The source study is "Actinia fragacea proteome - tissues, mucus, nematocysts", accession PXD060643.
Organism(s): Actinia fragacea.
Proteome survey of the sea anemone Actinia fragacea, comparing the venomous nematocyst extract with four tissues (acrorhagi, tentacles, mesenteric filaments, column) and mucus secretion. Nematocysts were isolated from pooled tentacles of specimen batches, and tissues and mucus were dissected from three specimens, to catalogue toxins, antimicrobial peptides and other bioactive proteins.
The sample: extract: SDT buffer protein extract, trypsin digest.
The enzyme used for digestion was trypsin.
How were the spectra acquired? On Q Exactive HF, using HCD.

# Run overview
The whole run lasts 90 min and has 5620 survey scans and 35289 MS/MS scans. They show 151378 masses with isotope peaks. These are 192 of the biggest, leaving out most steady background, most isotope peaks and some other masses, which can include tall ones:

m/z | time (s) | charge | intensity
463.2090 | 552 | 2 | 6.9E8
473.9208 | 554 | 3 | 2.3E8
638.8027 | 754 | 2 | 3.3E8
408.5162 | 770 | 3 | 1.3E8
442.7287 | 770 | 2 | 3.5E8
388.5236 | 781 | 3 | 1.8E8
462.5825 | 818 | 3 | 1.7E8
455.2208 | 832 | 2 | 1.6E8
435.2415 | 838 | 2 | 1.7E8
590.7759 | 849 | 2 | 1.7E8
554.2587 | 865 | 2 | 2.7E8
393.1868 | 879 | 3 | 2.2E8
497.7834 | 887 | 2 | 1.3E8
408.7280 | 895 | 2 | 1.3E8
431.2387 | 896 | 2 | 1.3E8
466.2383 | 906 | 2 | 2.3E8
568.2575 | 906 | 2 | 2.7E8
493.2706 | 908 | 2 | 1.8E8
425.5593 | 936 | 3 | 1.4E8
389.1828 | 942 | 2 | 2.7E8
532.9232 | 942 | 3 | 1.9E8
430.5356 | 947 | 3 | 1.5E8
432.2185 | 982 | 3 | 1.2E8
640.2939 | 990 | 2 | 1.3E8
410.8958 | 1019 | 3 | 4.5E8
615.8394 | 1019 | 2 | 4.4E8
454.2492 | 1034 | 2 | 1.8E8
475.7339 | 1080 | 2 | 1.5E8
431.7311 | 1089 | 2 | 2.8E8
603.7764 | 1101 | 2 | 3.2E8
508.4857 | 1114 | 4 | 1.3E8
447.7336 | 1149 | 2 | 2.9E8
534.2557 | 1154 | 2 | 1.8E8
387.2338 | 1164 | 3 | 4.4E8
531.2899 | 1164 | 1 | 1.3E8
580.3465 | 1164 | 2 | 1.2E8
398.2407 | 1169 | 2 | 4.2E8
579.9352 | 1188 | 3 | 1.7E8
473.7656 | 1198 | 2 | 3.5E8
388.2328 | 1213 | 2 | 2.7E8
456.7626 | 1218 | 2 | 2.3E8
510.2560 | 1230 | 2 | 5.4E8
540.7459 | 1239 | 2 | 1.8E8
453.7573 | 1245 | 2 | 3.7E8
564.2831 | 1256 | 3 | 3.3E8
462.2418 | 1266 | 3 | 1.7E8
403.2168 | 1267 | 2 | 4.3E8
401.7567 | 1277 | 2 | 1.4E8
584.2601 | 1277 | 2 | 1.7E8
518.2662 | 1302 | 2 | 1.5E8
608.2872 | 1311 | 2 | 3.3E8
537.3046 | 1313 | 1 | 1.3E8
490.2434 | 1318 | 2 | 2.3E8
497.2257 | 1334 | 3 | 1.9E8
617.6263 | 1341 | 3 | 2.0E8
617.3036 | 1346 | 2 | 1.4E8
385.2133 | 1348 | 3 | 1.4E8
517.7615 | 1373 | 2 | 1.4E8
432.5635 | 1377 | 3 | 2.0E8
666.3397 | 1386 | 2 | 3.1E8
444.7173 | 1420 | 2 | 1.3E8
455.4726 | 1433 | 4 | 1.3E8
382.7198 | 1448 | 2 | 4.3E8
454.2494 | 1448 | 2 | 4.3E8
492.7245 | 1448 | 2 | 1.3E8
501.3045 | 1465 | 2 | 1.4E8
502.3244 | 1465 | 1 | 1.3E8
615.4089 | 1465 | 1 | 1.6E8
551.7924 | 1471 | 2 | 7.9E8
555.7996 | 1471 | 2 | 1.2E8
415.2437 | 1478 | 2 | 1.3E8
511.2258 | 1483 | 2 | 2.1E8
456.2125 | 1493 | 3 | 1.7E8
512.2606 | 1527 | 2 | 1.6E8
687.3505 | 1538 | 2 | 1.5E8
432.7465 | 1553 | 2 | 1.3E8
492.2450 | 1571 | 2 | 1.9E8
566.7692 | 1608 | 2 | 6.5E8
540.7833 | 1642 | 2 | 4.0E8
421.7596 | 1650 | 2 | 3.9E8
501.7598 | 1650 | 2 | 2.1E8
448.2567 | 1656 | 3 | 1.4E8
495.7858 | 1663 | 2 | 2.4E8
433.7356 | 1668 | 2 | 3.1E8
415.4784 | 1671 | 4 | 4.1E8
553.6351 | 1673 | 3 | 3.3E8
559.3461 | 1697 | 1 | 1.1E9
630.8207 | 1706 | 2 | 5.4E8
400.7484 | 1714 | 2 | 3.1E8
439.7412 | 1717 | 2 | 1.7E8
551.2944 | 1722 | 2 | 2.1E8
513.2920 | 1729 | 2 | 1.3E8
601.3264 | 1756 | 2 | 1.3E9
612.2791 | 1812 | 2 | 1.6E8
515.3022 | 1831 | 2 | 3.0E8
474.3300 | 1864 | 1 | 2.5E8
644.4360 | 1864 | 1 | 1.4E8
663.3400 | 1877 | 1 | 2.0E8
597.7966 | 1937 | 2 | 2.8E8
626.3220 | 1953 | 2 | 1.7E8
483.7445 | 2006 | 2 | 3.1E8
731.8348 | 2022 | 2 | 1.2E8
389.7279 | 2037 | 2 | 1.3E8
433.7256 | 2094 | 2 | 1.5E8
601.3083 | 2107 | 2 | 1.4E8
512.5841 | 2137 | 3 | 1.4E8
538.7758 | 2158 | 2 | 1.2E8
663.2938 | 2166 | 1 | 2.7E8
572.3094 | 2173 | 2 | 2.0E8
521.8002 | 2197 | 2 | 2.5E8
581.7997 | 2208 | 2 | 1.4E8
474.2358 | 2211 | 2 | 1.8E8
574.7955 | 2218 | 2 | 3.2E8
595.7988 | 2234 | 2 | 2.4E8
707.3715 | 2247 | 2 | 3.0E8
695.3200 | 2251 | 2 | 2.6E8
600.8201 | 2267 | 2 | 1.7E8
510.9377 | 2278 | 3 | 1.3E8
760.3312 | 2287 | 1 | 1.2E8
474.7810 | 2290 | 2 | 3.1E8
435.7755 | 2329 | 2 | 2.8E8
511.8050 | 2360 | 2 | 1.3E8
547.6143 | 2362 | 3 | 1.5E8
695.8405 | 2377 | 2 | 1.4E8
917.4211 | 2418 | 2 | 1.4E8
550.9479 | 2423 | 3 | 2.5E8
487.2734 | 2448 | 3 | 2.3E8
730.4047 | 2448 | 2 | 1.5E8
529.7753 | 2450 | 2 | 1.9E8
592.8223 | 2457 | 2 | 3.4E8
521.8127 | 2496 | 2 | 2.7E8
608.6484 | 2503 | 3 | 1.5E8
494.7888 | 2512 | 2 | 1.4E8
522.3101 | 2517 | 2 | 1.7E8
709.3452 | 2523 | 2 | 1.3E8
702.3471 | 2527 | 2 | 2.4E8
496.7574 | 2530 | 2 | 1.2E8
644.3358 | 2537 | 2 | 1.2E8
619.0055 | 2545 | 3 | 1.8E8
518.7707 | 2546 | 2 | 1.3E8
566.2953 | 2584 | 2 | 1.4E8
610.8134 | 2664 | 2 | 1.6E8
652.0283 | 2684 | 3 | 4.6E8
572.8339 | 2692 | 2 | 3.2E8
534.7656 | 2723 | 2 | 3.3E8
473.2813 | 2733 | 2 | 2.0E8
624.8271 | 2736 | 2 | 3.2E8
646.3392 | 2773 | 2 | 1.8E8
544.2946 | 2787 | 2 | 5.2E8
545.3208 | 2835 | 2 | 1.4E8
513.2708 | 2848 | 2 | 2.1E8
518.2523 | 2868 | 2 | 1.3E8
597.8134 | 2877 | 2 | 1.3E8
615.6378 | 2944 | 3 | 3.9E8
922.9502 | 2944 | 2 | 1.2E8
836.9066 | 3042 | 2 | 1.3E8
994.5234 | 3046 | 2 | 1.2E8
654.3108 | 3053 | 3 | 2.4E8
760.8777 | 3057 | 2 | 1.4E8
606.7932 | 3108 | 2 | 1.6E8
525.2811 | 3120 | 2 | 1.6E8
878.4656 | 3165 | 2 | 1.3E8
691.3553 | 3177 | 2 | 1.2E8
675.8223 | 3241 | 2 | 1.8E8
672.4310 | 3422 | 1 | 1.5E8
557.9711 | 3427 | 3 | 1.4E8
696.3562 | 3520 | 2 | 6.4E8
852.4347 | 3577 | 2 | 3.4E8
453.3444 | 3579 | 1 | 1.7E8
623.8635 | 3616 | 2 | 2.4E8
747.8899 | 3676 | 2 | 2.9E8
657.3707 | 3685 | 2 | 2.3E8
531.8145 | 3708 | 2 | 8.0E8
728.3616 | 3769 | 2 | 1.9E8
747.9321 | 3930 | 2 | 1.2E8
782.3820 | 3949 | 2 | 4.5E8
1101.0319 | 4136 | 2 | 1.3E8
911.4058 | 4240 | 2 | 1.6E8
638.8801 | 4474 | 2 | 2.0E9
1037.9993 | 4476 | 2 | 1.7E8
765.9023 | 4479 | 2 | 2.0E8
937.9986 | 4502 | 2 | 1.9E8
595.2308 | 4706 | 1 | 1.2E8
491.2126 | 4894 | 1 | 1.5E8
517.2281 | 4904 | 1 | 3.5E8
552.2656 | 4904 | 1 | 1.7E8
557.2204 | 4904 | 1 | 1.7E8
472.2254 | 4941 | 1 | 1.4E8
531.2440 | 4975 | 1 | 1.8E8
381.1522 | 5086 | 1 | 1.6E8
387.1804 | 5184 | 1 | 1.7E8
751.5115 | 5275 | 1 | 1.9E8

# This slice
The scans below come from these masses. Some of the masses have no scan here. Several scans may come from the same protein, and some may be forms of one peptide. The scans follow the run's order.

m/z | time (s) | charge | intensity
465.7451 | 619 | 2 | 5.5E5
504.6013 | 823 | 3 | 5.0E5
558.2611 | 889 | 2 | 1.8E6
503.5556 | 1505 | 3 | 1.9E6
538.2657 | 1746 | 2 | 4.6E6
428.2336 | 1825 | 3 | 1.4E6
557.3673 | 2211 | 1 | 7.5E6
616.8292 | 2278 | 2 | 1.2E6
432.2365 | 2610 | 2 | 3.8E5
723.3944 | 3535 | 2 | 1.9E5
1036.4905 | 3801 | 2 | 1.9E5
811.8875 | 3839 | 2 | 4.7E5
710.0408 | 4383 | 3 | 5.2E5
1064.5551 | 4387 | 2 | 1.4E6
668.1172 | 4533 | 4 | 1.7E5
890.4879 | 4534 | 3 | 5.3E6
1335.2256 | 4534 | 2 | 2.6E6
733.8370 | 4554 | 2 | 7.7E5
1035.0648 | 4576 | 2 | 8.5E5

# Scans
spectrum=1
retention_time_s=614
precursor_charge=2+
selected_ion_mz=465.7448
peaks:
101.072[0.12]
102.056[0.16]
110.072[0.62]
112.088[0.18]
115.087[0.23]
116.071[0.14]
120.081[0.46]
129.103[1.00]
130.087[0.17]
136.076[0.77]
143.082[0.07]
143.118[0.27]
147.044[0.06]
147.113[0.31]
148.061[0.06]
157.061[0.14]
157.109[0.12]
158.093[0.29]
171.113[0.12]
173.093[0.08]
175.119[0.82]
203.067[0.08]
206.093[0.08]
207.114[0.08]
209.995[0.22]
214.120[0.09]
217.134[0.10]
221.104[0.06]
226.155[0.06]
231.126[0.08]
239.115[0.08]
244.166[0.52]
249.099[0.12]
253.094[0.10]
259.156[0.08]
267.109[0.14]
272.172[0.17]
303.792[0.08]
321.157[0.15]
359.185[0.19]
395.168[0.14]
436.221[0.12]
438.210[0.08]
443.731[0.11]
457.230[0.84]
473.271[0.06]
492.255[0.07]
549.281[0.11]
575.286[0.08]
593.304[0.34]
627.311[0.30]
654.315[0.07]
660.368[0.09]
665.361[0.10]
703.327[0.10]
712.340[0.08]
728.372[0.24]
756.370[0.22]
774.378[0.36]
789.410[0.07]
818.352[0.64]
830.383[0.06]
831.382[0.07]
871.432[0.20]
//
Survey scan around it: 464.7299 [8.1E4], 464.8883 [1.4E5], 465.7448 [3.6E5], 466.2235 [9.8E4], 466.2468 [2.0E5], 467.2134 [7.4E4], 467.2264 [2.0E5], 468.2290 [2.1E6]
Likeliest peptide: RFSTTYR
Match probability: 0.98
Assignments:
imm(R-NH3): 112.088
imm(F): 120.081
imm(Y): 136.076
y1-H2O: 157.109
y1-NH3: 158.093
y1: 175.119
y2-NH3: 321.157
p-NH3++: 457.230
b4: 492.255
b5-H2O: 575.286
b5: 593.304
y5: 627.311
a6: 728.372
b6: 756.370
y6: 774.378

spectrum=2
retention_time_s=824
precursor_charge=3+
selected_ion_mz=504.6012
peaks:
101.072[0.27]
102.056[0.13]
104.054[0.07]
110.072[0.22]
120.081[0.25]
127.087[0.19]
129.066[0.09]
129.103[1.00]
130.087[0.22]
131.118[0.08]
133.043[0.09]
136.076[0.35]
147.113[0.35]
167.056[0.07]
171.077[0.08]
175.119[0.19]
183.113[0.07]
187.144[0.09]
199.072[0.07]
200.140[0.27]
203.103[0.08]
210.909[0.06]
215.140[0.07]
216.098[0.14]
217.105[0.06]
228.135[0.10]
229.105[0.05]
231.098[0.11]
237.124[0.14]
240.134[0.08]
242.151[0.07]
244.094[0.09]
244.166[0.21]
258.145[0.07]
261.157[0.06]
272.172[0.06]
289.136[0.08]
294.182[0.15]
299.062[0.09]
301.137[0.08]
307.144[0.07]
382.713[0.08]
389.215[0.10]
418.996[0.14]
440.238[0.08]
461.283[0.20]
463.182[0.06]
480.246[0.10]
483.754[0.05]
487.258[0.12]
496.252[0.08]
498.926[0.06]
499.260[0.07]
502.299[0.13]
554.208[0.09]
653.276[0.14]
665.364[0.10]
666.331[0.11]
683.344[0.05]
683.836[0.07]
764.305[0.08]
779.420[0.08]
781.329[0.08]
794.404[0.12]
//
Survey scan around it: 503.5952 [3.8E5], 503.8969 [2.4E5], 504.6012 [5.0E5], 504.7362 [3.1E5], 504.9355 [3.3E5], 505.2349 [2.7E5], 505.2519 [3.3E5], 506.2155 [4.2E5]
Likeliest peptide: KQLNEQYKGEFK
Match probability: 0.90
Assignments:
imm(Q): 101.072
imm(E): 102.056
imm(F): 120.081
y1-H2O: 129.103
y1-NH3: 130.087
imm(Y): 136.076
y1: 147.113
b2-NH3: 240.134
y2: 294.182
y4: 480.246
p-NH3+++: 498.926
p-NH3+++ iso1: 499.260
b11++: 683.344
y11-NH3++: 683.836

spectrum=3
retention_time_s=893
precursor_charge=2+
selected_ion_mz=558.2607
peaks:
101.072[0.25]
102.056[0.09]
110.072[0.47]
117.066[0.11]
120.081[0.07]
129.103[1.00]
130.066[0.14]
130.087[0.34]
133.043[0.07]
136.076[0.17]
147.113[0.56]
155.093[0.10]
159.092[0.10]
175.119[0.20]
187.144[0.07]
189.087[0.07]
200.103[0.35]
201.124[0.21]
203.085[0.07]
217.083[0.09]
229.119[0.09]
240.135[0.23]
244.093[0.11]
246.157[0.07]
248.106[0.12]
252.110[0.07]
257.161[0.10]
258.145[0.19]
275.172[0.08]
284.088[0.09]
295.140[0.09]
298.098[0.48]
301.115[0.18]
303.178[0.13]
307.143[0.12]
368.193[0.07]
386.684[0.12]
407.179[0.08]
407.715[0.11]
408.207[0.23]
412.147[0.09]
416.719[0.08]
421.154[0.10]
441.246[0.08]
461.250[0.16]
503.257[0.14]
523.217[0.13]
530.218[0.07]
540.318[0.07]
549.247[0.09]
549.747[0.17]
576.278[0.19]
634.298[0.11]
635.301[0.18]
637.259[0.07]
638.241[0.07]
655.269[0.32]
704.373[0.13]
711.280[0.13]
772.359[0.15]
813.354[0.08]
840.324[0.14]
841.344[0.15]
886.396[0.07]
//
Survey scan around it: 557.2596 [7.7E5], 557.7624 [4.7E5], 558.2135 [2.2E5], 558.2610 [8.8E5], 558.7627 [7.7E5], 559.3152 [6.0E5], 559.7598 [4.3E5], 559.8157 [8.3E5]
Likeliest peptide: (pyro)-QGDQKDWQK
Match probability: 0.99
Assignments:
imm(Q): 101.072
y1-H2O: 129.103
y1-NH3: 130.087
y1: 147.113
imm(W): 159.092
y2-H2O: 257.161
y2-NH3: 258.145
y2: 275.172
b3: 284.088
internal-GDQ: 301.115
y6-H2O++: 407.715
y6-NH3++: 408.207
b4: 412.147
y6++: 416.719
y3: 461.250
b5-NH3: 523.217
p-NH3++: 549.747
y4: 576.278
b6-H2O: 637.259
b6-NH3: 638.241
b6: 655.269
y5: 704.373
a7: 813.354
b7: 841.344

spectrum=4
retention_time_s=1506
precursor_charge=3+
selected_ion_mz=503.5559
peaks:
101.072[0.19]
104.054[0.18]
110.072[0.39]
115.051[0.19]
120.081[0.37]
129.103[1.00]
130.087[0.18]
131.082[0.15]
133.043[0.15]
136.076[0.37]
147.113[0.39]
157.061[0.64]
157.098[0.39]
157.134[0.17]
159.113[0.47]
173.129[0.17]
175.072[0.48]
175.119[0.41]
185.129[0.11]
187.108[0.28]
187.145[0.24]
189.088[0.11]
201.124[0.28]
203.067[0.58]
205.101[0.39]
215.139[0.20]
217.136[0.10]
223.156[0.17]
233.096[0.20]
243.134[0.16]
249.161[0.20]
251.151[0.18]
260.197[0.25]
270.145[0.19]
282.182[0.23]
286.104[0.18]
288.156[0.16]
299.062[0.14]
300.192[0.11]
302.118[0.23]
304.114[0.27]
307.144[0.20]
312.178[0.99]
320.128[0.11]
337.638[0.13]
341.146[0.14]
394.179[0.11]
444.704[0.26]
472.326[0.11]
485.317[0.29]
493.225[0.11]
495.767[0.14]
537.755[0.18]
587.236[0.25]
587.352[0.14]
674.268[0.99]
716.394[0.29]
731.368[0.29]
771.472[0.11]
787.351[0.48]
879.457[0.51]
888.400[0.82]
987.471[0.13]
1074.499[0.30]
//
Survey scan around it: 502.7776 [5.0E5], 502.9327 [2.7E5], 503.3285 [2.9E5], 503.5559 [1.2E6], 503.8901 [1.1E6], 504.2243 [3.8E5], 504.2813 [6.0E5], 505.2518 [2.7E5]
Likeliest peptide: SDTMSVTLSC(cam)DHR
Match probability: 0.99
Assignments:
imm(M): 104.054
imm(H): 110.072
imm(C(cam)): 133.043
internal-SV-CO: 159.113
internal-VT-CO: 173.129
a2: 175.072
y1: 175.119
internal-SV: 187.108
internal-TL-CO: 187.145
internal-VT: 201.124
b2: 203.067
y3-H2O++: 205.101
internal-TL: 215.139
internal-TM: 233.096
internal-SVT-H2O: 270.145
b3-H2O: 286.104
internal-SVT: 288.156
internal-TMS-H2O: 302.118
b3: 304.114
y2: 312.178
internal-TMS: 320.128
y5++: 337.638
y6++: 394.179
y7++: 444.704
y9++: 537.755
y4: 587.236
y5: 674.268
y6: 787.351
y7: 888.400
y8: 987.471
y9: 1074.499

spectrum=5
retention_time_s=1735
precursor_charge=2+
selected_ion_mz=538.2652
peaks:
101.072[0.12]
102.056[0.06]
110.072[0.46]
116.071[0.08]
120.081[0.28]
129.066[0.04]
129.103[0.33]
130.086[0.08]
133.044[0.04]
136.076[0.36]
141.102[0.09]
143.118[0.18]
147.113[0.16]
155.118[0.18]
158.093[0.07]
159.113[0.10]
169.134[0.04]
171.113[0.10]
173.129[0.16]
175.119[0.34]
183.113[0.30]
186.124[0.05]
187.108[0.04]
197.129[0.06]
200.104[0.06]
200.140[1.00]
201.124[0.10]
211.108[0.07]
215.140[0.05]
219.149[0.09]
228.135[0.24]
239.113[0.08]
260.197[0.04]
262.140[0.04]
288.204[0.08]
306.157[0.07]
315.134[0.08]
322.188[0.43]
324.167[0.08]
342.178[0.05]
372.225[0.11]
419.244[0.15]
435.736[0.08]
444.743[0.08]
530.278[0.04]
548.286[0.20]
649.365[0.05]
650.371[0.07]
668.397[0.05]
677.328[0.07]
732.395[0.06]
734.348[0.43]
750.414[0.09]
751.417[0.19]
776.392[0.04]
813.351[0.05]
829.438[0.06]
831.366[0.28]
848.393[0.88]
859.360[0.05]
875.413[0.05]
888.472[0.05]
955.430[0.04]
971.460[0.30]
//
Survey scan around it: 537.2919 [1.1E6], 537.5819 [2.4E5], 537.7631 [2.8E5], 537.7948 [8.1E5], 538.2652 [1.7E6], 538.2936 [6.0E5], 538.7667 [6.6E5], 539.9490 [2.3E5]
Likeliest peptide: NLNGEEMLR
Match probability: 0.99
Assignments:
imm(E): 102.056
y1-NH3: 158.093
y1: 175.119
a2: 200.140
b2-NH3: 211.108
b2: 228.135
y2: 288.204
b3-H2O: 324.167
b3: 342.178
y3: 419.244
y4-H2O: 530.278
y4: 548.286
y5: 677.328
y6: 734.348
y7-NH3: 831.366
y7: 848.393

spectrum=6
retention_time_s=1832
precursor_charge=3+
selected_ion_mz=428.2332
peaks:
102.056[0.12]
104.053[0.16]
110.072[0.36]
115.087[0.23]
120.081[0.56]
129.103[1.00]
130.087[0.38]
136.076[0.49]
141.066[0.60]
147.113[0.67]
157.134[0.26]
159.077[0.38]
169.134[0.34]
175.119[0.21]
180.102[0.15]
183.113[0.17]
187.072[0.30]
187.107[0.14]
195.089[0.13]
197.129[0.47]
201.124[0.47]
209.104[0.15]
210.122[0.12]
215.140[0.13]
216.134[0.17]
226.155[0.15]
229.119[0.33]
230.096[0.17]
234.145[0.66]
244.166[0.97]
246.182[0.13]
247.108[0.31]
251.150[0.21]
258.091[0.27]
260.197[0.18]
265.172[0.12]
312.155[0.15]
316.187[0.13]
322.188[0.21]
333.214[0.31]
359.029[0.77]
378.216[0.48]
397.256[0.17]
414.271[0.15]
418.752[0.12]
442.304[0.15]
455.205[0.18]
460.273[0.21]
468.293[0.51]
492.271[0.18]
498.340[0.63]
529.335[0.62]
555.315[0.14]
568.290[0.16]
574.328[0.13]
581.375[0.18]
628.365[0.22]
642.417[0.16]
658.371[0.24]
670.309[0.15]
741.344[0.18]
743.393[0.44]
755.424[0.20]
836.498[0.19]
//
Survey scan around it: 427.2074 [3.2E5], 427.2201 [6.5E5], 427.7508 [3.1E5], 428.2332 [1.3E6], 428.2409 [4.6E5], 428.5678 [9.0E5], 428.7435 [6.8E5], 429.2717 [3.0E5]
Likeliest peptide: ADLM(ox)GHLPVVSK
Match probability: 0.99
Assignments:
imm(M): 104.053
imm(H): 110.072
y1-H2O: 129.103
y1-NH3: 130.087
y1: 147.113
a2: 159.077
b2: 187.072
y2-H2O: 216.134
y2: 234.145
y5++: 265.172
y3-NH3: 316.187
y3: 333.214
y4-H2O: 414.271
y8++: 418.752
internal-LM(ox)GH: 455.205
y9-CH4SO++: 460.273
y9++: 492.271
y5: 529.335
y6: 642.417
y8: 836.498

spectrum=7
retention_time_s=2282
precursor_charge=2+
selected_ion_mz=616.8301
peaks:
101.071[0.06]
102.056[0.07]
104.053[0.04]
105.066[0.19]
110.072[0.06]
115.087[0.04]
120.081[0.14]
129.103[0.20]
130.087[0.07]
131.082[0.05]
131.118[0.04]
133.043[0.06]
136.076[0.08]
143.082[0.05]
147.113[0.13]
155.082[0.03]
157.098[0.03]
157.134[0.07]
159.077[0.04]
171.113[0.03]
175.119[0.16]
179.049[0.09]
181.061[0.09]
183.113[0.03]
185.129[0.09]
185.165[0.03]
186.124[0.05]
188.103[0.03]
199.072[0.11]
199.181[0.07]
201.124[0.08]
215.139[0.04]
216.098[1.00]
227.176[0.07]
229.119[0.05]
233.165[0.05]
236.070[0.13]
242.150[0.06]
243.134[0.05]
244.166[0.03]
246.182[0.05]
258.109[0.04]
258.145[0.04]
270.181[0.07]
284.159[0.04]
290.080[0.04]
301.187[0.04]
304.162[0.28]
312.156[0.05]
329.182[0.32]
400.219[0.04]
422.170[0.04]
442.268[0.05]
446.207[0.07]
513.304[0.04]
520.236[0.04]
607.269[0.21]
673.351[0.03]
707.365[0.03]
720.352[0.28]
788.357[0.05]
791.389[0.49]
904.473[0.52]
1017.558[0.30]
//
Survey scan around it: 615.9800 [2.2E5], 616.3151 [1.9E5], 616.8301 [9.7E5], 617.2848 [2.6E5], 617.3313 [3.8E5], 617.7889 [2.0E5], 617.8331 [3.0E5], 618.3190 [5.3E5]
Likeliest peptide: SQILALSTDER
Match probability: 0.99
Assignments:
imm(Q): 101.071
imm(E): 102.056
internal-LA-CO: 157.134
y1: 175.119
internal-LS-H2O: 183.113
internal-LA: 185.129
a2: 188.103
b2-NH3: 199.072
internal-IL-CO: 199.181
internal-LS: 201.124
b2: 216.098
internal-IL: 227.176
internal-QI: 242.150
a3: 301.187
y2: 304.162
b3-NH3: 312.156
b3: 329.182
b4: 442.268
b5: 513.304
y4: 520.236
y5: 607.269
y6: 720.352
y7: 791.389
y8: 904.473
y9: 1017.558

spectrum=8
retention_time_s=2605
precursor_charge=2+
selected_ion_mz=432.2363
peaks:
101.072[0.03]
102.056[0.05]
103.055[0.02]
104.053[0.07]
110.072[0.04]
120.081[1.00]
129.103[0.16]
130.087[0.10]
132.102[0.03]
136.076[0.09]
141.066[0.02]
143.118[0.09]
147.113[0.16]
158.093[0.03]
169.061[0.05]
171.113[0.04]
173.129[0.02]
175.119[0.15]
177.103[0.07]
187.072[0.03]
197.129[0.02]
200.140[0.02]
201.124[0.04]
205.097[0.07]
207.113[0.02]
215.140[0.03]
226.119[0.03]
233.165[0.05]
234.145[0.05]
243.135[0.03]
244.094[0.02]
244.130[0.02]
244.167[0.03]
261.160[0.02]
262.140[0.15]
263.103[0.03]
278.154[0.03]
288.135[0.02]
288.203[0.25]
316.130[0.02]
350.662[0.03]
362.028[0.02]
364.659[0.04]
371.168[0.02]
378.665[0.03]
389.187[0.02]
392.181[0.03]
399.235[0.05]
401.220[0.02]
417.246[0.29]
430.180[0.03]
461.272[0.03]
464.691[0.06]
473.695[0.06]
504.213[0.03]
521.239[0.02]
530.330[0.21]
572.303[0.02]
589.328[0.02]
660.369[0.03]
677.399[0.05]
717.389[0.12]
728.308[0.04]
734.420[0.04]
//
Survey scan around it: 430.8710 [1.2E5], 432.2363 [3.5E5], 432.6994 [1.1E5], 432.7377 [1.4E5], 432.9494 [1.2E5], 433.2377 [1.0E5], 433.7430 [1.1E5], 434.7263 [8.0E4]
Likeliest peptide: EGFLEIR
Match probability: 0.99
Assignments:
a1: 102.056
imm(F): 120.081
y1-NH3: 158.093
b2-H2O: 169.061
y1: 175.119
internal-GF-CO: 177.103
b2: 187.072
internal-GF: 205.097
internal-LE-CO: 215.140
internal-FL-CO: 233.165
internal-LE: 243.135
internal-FL: 261.160
y2: 288.203
b3-H2O: 316.130
y3-H2O: 399.235
y3: 417.246
y4: 530.330
y5-NH3: 660.369
y5: 677.399
y6-NH3: 717.389
y6: 734.420

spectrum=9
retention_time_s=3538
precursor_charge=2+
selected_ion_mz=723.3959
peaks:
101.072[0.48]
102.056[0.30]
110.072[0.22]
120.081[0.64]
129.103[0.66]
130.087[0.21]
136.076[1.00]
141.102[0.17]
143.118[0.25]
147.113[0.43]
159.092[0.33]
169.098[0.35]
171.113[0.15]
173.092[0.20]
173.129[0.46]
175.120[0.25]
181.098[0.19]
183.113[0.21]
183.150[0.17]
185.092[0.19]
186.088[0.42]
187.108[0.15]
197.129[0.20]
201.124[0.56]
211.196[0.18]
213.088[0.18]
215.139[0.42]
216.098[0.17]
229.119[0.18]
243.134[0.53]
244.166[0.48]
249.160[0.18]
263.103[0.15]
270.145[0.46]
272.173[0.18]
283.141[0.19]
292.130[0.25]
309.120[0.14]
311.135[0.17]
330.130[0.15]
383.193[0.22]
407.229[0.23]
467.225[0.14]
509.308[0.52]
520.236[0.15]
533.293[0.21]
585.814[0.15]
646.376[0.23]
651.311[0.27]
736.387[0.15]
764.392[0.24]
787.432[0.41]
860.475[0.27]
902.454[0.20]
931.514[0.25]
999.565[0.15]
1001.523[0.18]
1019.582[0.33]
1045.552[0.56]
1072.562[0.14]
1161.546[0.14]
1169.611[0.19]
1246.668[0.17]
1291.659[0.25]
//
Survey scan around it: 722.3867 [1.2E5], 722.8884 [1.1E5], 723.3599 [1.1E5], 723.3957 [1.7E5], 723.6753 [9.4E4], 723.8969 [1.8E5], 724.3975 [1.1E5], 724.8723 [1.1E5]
Likeliest peptide: LSSINADVLSLADK
Match probability: 0.99
Assignments:
y1-H2O: 129.103
y1-NH3: 130.087
y1: 147.113
a2: 173.129
b2-H2O: 183.113
b2: 201.124
b3-H2O: 270.145
y5: 533.293
y6: 646.376
y8: 860.475
y9: 931.514
y10: 1045.552

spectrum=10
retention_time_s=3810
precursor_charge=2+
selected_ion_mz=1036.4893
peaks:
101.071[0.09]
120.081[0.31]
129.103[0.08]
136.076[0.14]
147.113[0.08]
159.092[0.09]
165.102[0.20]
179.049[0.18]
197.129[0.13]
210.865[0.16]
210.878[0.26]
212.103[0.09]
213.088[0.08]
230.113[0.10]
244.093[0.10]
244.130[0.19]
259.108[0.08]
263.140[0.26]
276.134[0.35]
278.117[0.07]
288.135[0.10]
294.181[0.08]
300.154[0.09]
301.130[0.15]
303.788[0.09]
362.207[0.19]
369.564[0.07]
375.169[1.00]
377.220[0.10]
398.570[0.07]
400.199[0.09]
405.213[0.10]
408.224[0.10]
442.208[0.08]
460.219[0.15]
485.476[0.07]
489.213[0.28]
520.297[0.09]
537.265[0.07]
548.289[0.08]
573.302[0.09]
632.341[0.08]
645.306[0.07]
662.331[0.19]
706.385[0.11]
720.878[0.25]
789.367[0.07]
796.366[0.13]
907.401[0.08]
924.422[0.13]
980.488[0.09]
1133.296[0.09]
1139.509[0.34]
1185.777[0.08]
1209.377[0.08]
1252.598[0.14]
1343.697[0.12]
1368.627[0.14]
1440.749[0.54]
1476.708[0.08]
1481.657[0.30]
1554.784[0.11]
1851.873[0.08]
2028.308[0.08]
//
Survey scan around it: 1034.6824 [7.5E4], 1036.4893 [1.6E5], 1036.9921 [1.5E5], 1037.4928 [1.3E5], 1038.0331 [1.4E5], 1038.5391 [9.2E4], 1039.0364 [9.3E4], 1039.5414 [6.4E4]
Likeliest peptide: FQTTINDISQQMQENFK
Match probability: 0.99
Assignments:
imm(Q): 101.071
imm(F): 120.081
y1-H2O: 129.103
y1: 147.113
b2-NH3: 259.108
b2: 276.134
y2: 294.181
y3: 408.224
b4-H2O: 460.219
y4: 537.265
b5-H2O: 573.302
y13-NH3++: 789.367
y6: 796.366
y7-NH3: 907.401
y7: 924.422
y9: 1139.509
y10: 1252.598
y12: 1481.657

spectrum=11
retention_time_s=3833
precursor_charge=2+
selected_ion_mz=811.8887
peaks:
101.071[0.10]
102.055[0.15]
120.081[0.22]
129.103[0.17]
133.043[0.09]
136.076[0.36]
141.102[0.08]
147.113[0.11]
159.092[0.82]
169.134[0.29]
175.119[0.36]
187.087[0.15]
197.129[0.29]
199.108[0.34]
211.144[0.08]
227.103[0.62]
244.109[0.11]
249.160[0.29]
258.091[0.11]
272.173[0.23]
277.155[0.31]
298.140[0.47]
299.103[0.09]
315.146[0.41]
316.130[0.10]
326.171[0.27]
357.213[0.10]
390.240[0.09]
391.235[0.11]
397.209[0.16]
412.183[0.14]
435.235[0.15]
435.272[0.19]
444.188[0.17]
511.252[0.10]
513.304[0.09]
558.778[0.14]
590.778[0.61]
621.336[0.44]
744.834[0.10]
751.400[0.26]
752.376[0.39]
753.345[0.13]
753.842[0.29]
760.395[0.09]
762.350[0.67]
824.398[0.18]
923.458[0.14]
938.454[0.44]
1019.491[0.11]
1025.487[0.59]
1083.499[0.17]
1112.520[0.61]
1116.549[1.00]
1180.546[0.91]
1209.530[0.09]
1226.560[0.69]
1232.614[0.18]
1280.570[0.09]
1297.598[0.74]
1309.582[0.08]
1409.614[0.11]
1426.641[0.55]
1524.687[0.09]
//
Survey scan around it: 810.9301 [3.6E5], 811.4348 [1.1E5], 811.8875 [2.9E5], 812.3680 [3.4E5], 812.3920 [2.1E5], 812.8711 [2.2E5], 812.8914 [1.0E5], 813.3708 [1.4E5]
Likeliest peptide: VPEANSSWMGEFIR
Match probability: 0.99
Assignments:
imm(E): 102.055
imm(F): 120.081
imm(W): 159.092
a2: 169.134
y1: 175.119
b2: 197.129
internal-PE-CO: 199.108
internal-PE: 227.103
internal-PEA: 298.140
b3: 326.171
b4: 397.209
internal-PEAN: 412.183
y3: 435.272
b5: 511.252
y5: 621.336
y6: 752.376
y13-H2O++: 753.345
y13-NH3++: 753.842
y13++: 762.350
y7: 938.454
y8: 1025.487
y9: 1112.520
y10-NH3: 1209.530
y10: 1226.560
y11-NH3: 1280.570
y11: 1297.598
y12-NH3: 1409.614
y12: 1426.641

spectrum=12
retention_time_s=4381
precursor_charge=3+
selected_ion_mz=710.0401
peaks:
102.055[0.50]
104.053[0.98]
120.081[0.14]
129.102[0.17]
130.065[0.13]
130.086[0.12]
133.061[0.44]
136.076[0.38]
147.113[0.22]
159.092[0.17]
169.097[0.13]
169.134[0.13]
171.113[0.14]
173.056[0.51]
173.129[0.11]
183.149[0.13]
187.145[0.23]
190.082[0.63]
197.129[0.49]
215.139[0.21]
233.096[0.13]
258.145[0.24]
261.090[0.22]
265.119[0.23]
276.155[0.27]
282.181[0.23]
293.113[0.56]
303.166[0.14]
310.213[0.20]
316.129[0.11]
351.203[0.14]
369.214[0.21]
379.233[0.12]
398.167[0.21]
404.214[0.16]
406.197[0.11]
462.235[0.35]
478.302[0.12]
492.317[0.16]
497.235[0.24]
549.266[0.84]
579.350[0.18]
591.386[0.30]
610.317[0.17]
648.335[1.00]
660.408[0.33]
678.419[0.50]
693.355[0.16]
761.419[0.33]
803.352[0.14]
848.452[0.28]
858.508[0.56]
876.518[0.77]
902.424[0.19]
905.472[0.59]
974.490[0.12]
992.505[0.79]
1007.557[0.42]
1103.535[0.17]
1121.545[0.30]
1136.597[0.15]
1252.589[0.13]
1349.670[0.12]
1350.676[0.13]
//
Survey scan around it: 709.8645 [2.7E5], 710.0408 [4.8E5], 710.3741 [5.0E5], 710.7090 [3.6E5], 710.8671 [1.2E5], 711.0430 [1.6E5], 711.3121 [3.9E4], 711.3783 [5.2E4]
Likeliest peptide: VPLPALSPTMESGSIVSWEK
Match probability: 0.98
Assignments:
imm(E): 102.055
imm(M): 104.053
y1-H2O: 129.102
y1-NH3: 130.086
y1: 147.113
imm(W): 159.092
internal-PA: 169.097
a2: 169.134
b2: 197.129
internal-TM: 233.096
y2-H2O: 258.145
internal-ME: 261.090
y2: 276.155
internal-LPA: 282.181
b3: 310.213
internal-WE: 316.129
internal-PALS: 369.214
internal-PLPA: 379.233
y3: 462.235
b5: 478.302
internal-PLPAL: 492.317
y4: 549.266
internal-PLPALS: 579.350
b6: 591.386
y5: 648.335
b7-H2O: 660.408
b7: 678.419
y6: 761.419
y7: 848.452
b9-H2O: 858.508
b9: 876.518
y8: 905.472
y9-H2O: 974.490
y9: 992.505
b10: 1007.557
y10-H2O: 1103.535
y10: 1121.545
b11: 1136.597
y11: 1252.589
b14-H2O: 1349.670
b14-H2O iso1: 1350.676

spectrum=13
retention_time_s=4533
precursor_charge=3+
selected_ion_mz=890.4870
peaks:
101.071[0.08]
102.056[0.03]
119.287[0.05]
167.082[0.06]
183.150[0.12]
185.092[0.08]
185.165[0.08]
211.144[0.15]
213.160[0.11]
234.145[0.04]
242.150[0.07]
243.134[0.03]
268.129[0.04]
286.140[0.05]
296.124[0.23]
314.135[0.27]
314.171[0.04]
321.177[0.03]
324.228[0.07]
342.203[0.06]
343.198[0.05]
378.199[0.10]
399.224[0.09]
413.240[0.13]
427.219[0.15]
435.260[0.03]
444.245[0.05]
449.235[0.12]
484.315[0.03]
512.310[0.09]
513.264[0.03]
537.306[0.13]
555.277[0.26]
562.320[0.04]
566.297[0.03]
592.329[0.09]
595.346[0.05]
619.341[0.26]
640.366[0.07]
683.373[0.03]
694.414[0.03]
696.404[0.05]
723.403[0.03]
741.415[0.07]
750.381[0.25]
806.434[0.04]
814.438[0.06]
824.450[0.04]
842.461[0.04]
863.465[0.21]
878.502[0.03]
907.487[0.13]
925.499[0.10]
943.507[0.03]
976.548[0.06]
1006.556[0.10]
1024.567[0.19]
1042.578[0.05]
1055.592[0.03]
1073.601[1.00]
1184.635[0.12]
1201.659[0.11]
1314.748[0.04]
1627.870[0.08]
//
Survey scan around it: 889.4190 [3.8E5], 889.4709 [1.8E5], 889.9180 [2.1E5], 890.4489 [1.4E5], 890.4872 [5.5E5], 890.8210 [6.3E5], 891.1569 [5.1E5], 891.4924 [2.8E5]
Likeliest peptide: VLEAVQTTTVPSEIQPLLMGLAGSSK
Match probability: 0.99
Assignments:
imm(Q): 101.071
imm(E): 102.056
internal-PS-H2O: 167.082
internal-PL-CO: 183.150
internal-PS: 185.092
a2: 185.165
internal-PL: 211.144
b2: 213.160
y2: 234.145
internal-IQ: 242.150
internal-LE: 243.134
internal-PSE-H2O: 296.124
internal-PSE: 314.135
internal-LEA: 314.171
y3: 321.177
internal-PLL: 324.228
b3: 342.203
y4: 378.199
internal-TTVP: 399.224
b4: 413.240
internal-PSEI: 427.219
y5: 449.235
a5: 484.315
b5: 512.310
y11++: 537.306
internal-PSEIQ: 555.277
y6: 562.320
y12-H2O++: 592.329
y7: 619.341
b6: 640.366
b7-H2O: 723.403
b7: 741.415
y8: 750.381
y16++: 814.438
b8-H2O: 824.450
b8: 842.461
y9: 863.465
b9-H2O: 925.499
b9: 943.507
y10: 976.548
b10-H2O: 1024.567
b10: 1042.578
y11-H2O: 1055.592
y11: 1073.601
y12-NH3: 1184.635
y12: 1201.659
y13: 1314.748
y16: 1627.870

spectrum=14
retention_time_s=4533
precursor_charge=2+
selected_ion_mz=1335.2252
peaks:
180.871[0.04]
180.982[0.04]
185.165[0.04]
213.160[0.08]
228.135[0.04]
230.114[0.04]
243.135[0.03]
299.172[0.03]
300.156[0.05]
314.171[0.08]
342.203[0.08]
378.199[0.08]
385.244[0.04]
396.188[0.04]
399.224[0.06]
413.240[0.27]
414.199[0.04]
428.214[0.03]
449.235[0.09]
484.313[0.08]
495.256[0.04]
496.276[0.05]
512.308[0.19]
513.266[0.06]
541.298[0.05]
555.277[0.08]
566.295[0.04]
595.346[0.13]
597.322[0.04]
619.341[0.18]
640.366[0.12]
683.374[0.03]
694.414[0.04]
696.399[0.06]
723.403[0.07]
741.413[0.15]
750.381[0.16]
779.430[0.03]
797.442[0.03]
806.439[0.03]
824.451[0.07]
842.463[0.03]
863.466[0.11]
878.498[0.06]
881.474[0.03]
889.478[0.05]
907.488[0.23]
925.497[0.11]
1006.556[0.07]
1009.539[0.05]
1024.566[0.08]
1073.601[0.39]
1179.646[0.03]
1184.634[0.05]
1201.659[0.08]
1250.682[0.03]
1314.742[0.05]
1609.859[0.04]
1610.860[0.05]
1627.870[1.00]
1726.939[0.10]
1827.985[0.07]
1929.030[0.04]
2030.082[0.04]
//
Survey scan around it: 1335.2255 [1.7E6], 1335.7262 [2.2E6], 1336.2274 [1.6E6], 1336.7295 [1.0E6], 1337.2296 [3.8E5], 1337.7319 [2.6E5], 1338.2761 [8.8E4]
The same neutral mass as scan 13, in a different charge state and at about the same time. Shared peaks include that scan's y5, y7, y8, y9, y11, y12, y13 and y16.
Likeliest peptide: VLEAVQTTTVPSEIQPLLMGLAGSSK
Match probability: 0.99
Assignments:
a2: 185.165
b2: 213.160
internal-VQ: 228.135
internal-QT: 230.114
internal-LE: 243.135
internal-AVQ: 299.172
internal-EAV: 300.156
internal-LEA: 314.171
b3: 342.203
y4: 378.199
a4: 385.244
internal-TTVP: 399.224
b4: 413.240
internal-EAVQ: 428.214
y5: 449.235
a5: 484.313
b5: 512.308
internal-PSEIQ: 555.277
y7: 619.341
b6: 640.366
b7-H2O: 723.403
b7: 741.413
y8: 750.381
b8-H2O: 824.451
b8: 842.463
y9: 863.466
b9-H2O: 925.497
b10-H2O: 1024.566
y11: 1073.601
y12-NH3: 1184.634
y12: 1201.659
y13: 1314.742
y16-H2O: 1609.859
y16-H2O iso1: 1610.860
y16: 1627.870
y17: 1726.939
y18: 1827.985
y19: 1929.030
y20: 2030.082

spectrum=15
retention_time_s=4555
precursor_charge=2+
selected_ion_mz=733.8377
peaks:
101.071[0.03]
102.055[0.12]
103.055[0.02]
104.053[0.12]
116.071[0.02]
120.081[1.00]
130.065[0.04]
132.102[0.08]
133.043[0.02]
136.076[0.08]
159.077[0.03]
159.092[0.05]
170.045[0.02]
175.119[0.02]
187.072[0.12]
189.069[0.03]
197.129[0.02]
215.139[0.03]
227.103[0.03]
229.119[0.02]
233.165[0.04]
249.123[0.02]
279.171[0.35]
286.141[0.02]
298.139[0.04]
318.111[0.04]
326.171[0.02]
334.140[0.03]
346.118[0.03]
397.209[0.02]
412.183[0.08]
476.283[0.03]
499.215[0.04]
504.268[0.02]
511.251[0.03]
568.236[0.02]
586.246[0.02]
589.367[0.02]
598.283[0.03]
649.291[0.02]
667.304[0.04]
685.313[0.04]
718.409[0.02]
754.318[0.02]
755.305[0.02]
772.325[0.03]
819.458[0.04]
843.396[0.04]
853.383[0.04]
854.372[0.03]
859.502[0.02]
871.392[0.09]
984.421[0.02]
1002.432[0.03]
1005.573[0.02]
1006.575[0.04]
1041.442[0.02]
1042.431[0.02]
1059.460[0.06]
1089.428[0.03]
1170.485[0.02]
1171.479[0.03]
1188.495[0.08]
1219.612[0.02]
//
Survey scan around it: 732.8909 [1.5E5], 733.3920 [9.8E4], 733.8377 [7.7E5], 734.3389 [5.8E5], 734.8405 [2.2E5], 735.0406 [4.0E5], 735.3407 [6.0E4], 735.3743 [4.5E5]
Relative to scan 11, this peptide measures about 156.10 Da lighter. Recurring here: that scan's b2, b3, b4 and b5. Moved by the same mass: scan 11's y3 to 279.171 (y2 here).
Likeliest peptide: VPEANSSWMGEFI
Match probability: 0.98
Assignments:
imm(E): 102.055
imm(M): 104.053
imm(F): 120.081
y1: 132.102
internal-GE-CO: 159.077
imm(W): 159.092
internal-GE: 187.072
internal-MG: 189.069
b2: 197.129
internal-PE: 227.103
y2: 279.171
internal-PEA: 298.139
internal-MGE: 318.111
b3: 326.171
internal-GEF: 334.140
b4: 397.209
internal-PEAN: 412.183
internal-PEANS: 499.215
b5: 511.251
internal-PEANSS: 586.246
b6: 598.283
b7-H2O: 667.304
b7: 685.313
a8: 843.396
b8-H2O: 853.383
b8-NH3: 854.372
b8: 871.392
b9-H2O: 984.421
b9: 1002.432
b10-H2O: 1041.442
b10-NH3: 1042.431
b10: 1059.460
b11-H2O: 1170.485
b11-NH3: 1171.479
b11: 1188.495

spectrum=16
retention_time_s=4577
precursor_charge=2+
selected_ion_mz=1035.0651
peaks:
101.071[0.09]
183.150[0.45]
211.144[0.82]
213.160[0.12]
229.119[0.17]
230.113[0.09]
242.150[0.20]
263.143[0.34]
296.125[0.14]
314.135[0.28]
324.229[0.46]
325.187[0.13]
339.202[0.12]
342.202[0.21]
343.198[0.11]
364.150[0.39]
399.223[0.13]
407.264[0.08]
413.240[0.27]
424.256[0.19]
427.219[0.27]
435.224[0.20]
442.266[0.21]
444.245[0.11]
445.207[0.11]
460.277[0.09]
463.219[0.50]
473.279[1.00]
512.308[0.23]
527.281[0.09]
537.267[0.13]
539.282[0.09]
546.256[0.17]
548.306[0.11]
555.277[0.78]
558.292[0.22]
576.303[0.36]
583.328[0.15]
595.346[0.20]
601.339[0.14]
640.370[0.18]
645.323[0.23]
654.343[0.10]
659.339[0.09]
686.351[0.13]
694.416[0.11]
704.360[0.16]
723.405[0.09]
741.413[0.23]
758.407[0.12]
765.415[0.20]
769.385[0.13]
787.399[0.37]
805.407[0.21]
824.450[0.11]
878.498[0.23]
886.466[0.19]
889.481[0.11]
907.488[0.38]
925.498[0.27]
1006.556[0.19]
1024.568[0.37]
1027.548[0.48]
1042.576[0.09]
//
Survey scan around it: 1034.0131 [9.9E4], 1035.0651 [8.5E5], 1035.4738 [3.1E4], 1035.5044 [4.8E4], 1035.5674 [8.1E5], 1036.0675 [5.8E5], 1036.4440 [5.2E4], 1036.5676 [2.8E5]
Against scan 14, the neutral mass is about 600.32 Da lighter. Recurring here: scan 14's b2, b3, b4, b5, b6 and b7. Shifted by that mass: that scan's y9 to 263.143 (y2 here), y11 to 473.279 (y4 here), y12 to 601.339 (y5 here), y16 to 1027.548 (y9 here).
Likeliest peptide: VLEAVQTTTVPSEIQPLLM
Match probability: 0.99
Assignments:
imm(Q): 101.071
b2: 213.160
y2: 263.143
internal-PSE-H2O: 296.125
internal-PSE: 314.135
internal-PLL: 324.229
internal-IQP: 339.202
b3: 342.202
internal-TTVP: 399.223
b4: 413.240
internal-PSEI: 427.219
y4: 473.279
b5: 512.308
internal-PSEIQ: 555.277
y5: 601.339
b6: 640.370
b7-H2O: 723.405
b7: 741.413
b8-H2O: 824.450
b9-H2O: 925.498
b10-H2O: 1024.568
y9: 1027.548
b10: 1042.576

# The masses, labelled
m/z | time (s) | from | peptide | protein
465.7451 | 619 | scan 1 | RFSTTYR | Aminopeptidase N-like (A0A6P8HWU7)
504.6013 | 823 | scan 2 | KQLNEQYKGEFK | Acetyltransferase component of pyruvate dehydrogenase complex (A0A6P8I1U6)
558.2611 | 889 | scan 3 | (pyro)-QGDQKDWQK | Aminopeptidase N-like (A0A6P8HWU7)
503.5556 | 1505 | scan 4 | SDTMSVTLSC(cam)DHR | Acetyltransferase component of pyruvate dehydrogenase complex (A0A6P8I1U6)
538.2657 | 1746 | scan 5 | NLNGEEMLR | Aminopeptidase N-like (A0A6P8HWU7)
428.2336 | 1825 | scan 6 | ADLM(ox)GHLPVVSK | Aminopeptidase N-like (A0A6P8HWU7)
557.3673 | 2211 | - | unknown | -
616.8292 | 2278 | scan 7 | SQILALSTDER | Synapse-associated protein 1-like (A0A6P8HF41)
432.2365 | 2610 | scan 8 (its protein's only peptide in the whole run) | EGFLEIR | Hemicentin-2-like (A0A6P8IFA8) (rests on one peptide)
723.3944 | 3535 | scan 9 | LSSINADVLSLADK | Acetyltransferase component of pyruvate dehydrogenase complex (A0A6P8I1U6)
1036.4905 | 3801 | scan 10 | FQTTINDISQQMQENFK | Alpha-taxilin-like (A0A6P8GYW7)
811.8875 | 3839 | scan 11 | VPEANSSWMGEFIR | Acetyltransferase component of pyruvate dehydrogenase complex (A0A6P8I1U6)
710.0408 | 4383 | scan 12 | VPLPALSPTMESGSIVSWEK | Acetyltransferase component of pyruvate dehydrogenase complex (A0A6P8I1U6)
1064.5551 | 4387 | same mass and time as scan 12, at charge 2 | VPLPALSPTMESGSIVSWEK | Acetyltransferase component of pyruvate dehydrogenase complex (A0A6P8I1U6)
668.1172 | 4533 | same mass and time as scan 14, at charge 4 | VLEAVQTTTVPSEIQPLLMGLAGSSK | Aminopeptidase N-like (A0A6P8HWU7)
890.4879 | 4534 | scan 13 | VLEAVQTTTVPSEIQPLLMGLAGSSK | Aminopeptidase N-like (A0A6P8HWU7)
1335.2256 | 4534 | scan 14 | VLEAVQTTTVPSEIQPLLMGLAGSSK | Aminopeptidase N-like (A0A6P8HWU7)
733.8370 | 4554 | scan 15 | VPEANSSWMGEFI | Acetyltransferase component of pyruvate dehydrogenase complex (A0A6P8I1U6)
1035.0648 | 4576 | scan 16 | VLEAVQTTTVPSEIQPLLM | Aminopeptidase N-like (A0A6P8HWU7)

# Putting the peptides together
- Scans 1, 3, 5, 6, 13, 14 and 16: 6 peptides of Aminopeptidase N-like (LOC116293747, A0A6P8HWU7, Actinia tenebrosa). These scans cover residues 24-58, 106-124 and 135-143 of its 187 residues.
- Scans 2, 4, 9, 11, 12 and 15: 6 peptides of Acetyltransferase component of pyruvate dehydrogenase complex (LOC116297632, A0A6P8I1U6, Actinia tenebrosa). These scans cover residues 72-91, 312-323, 341-354, 384-397 and 460-472 of its 498 residues.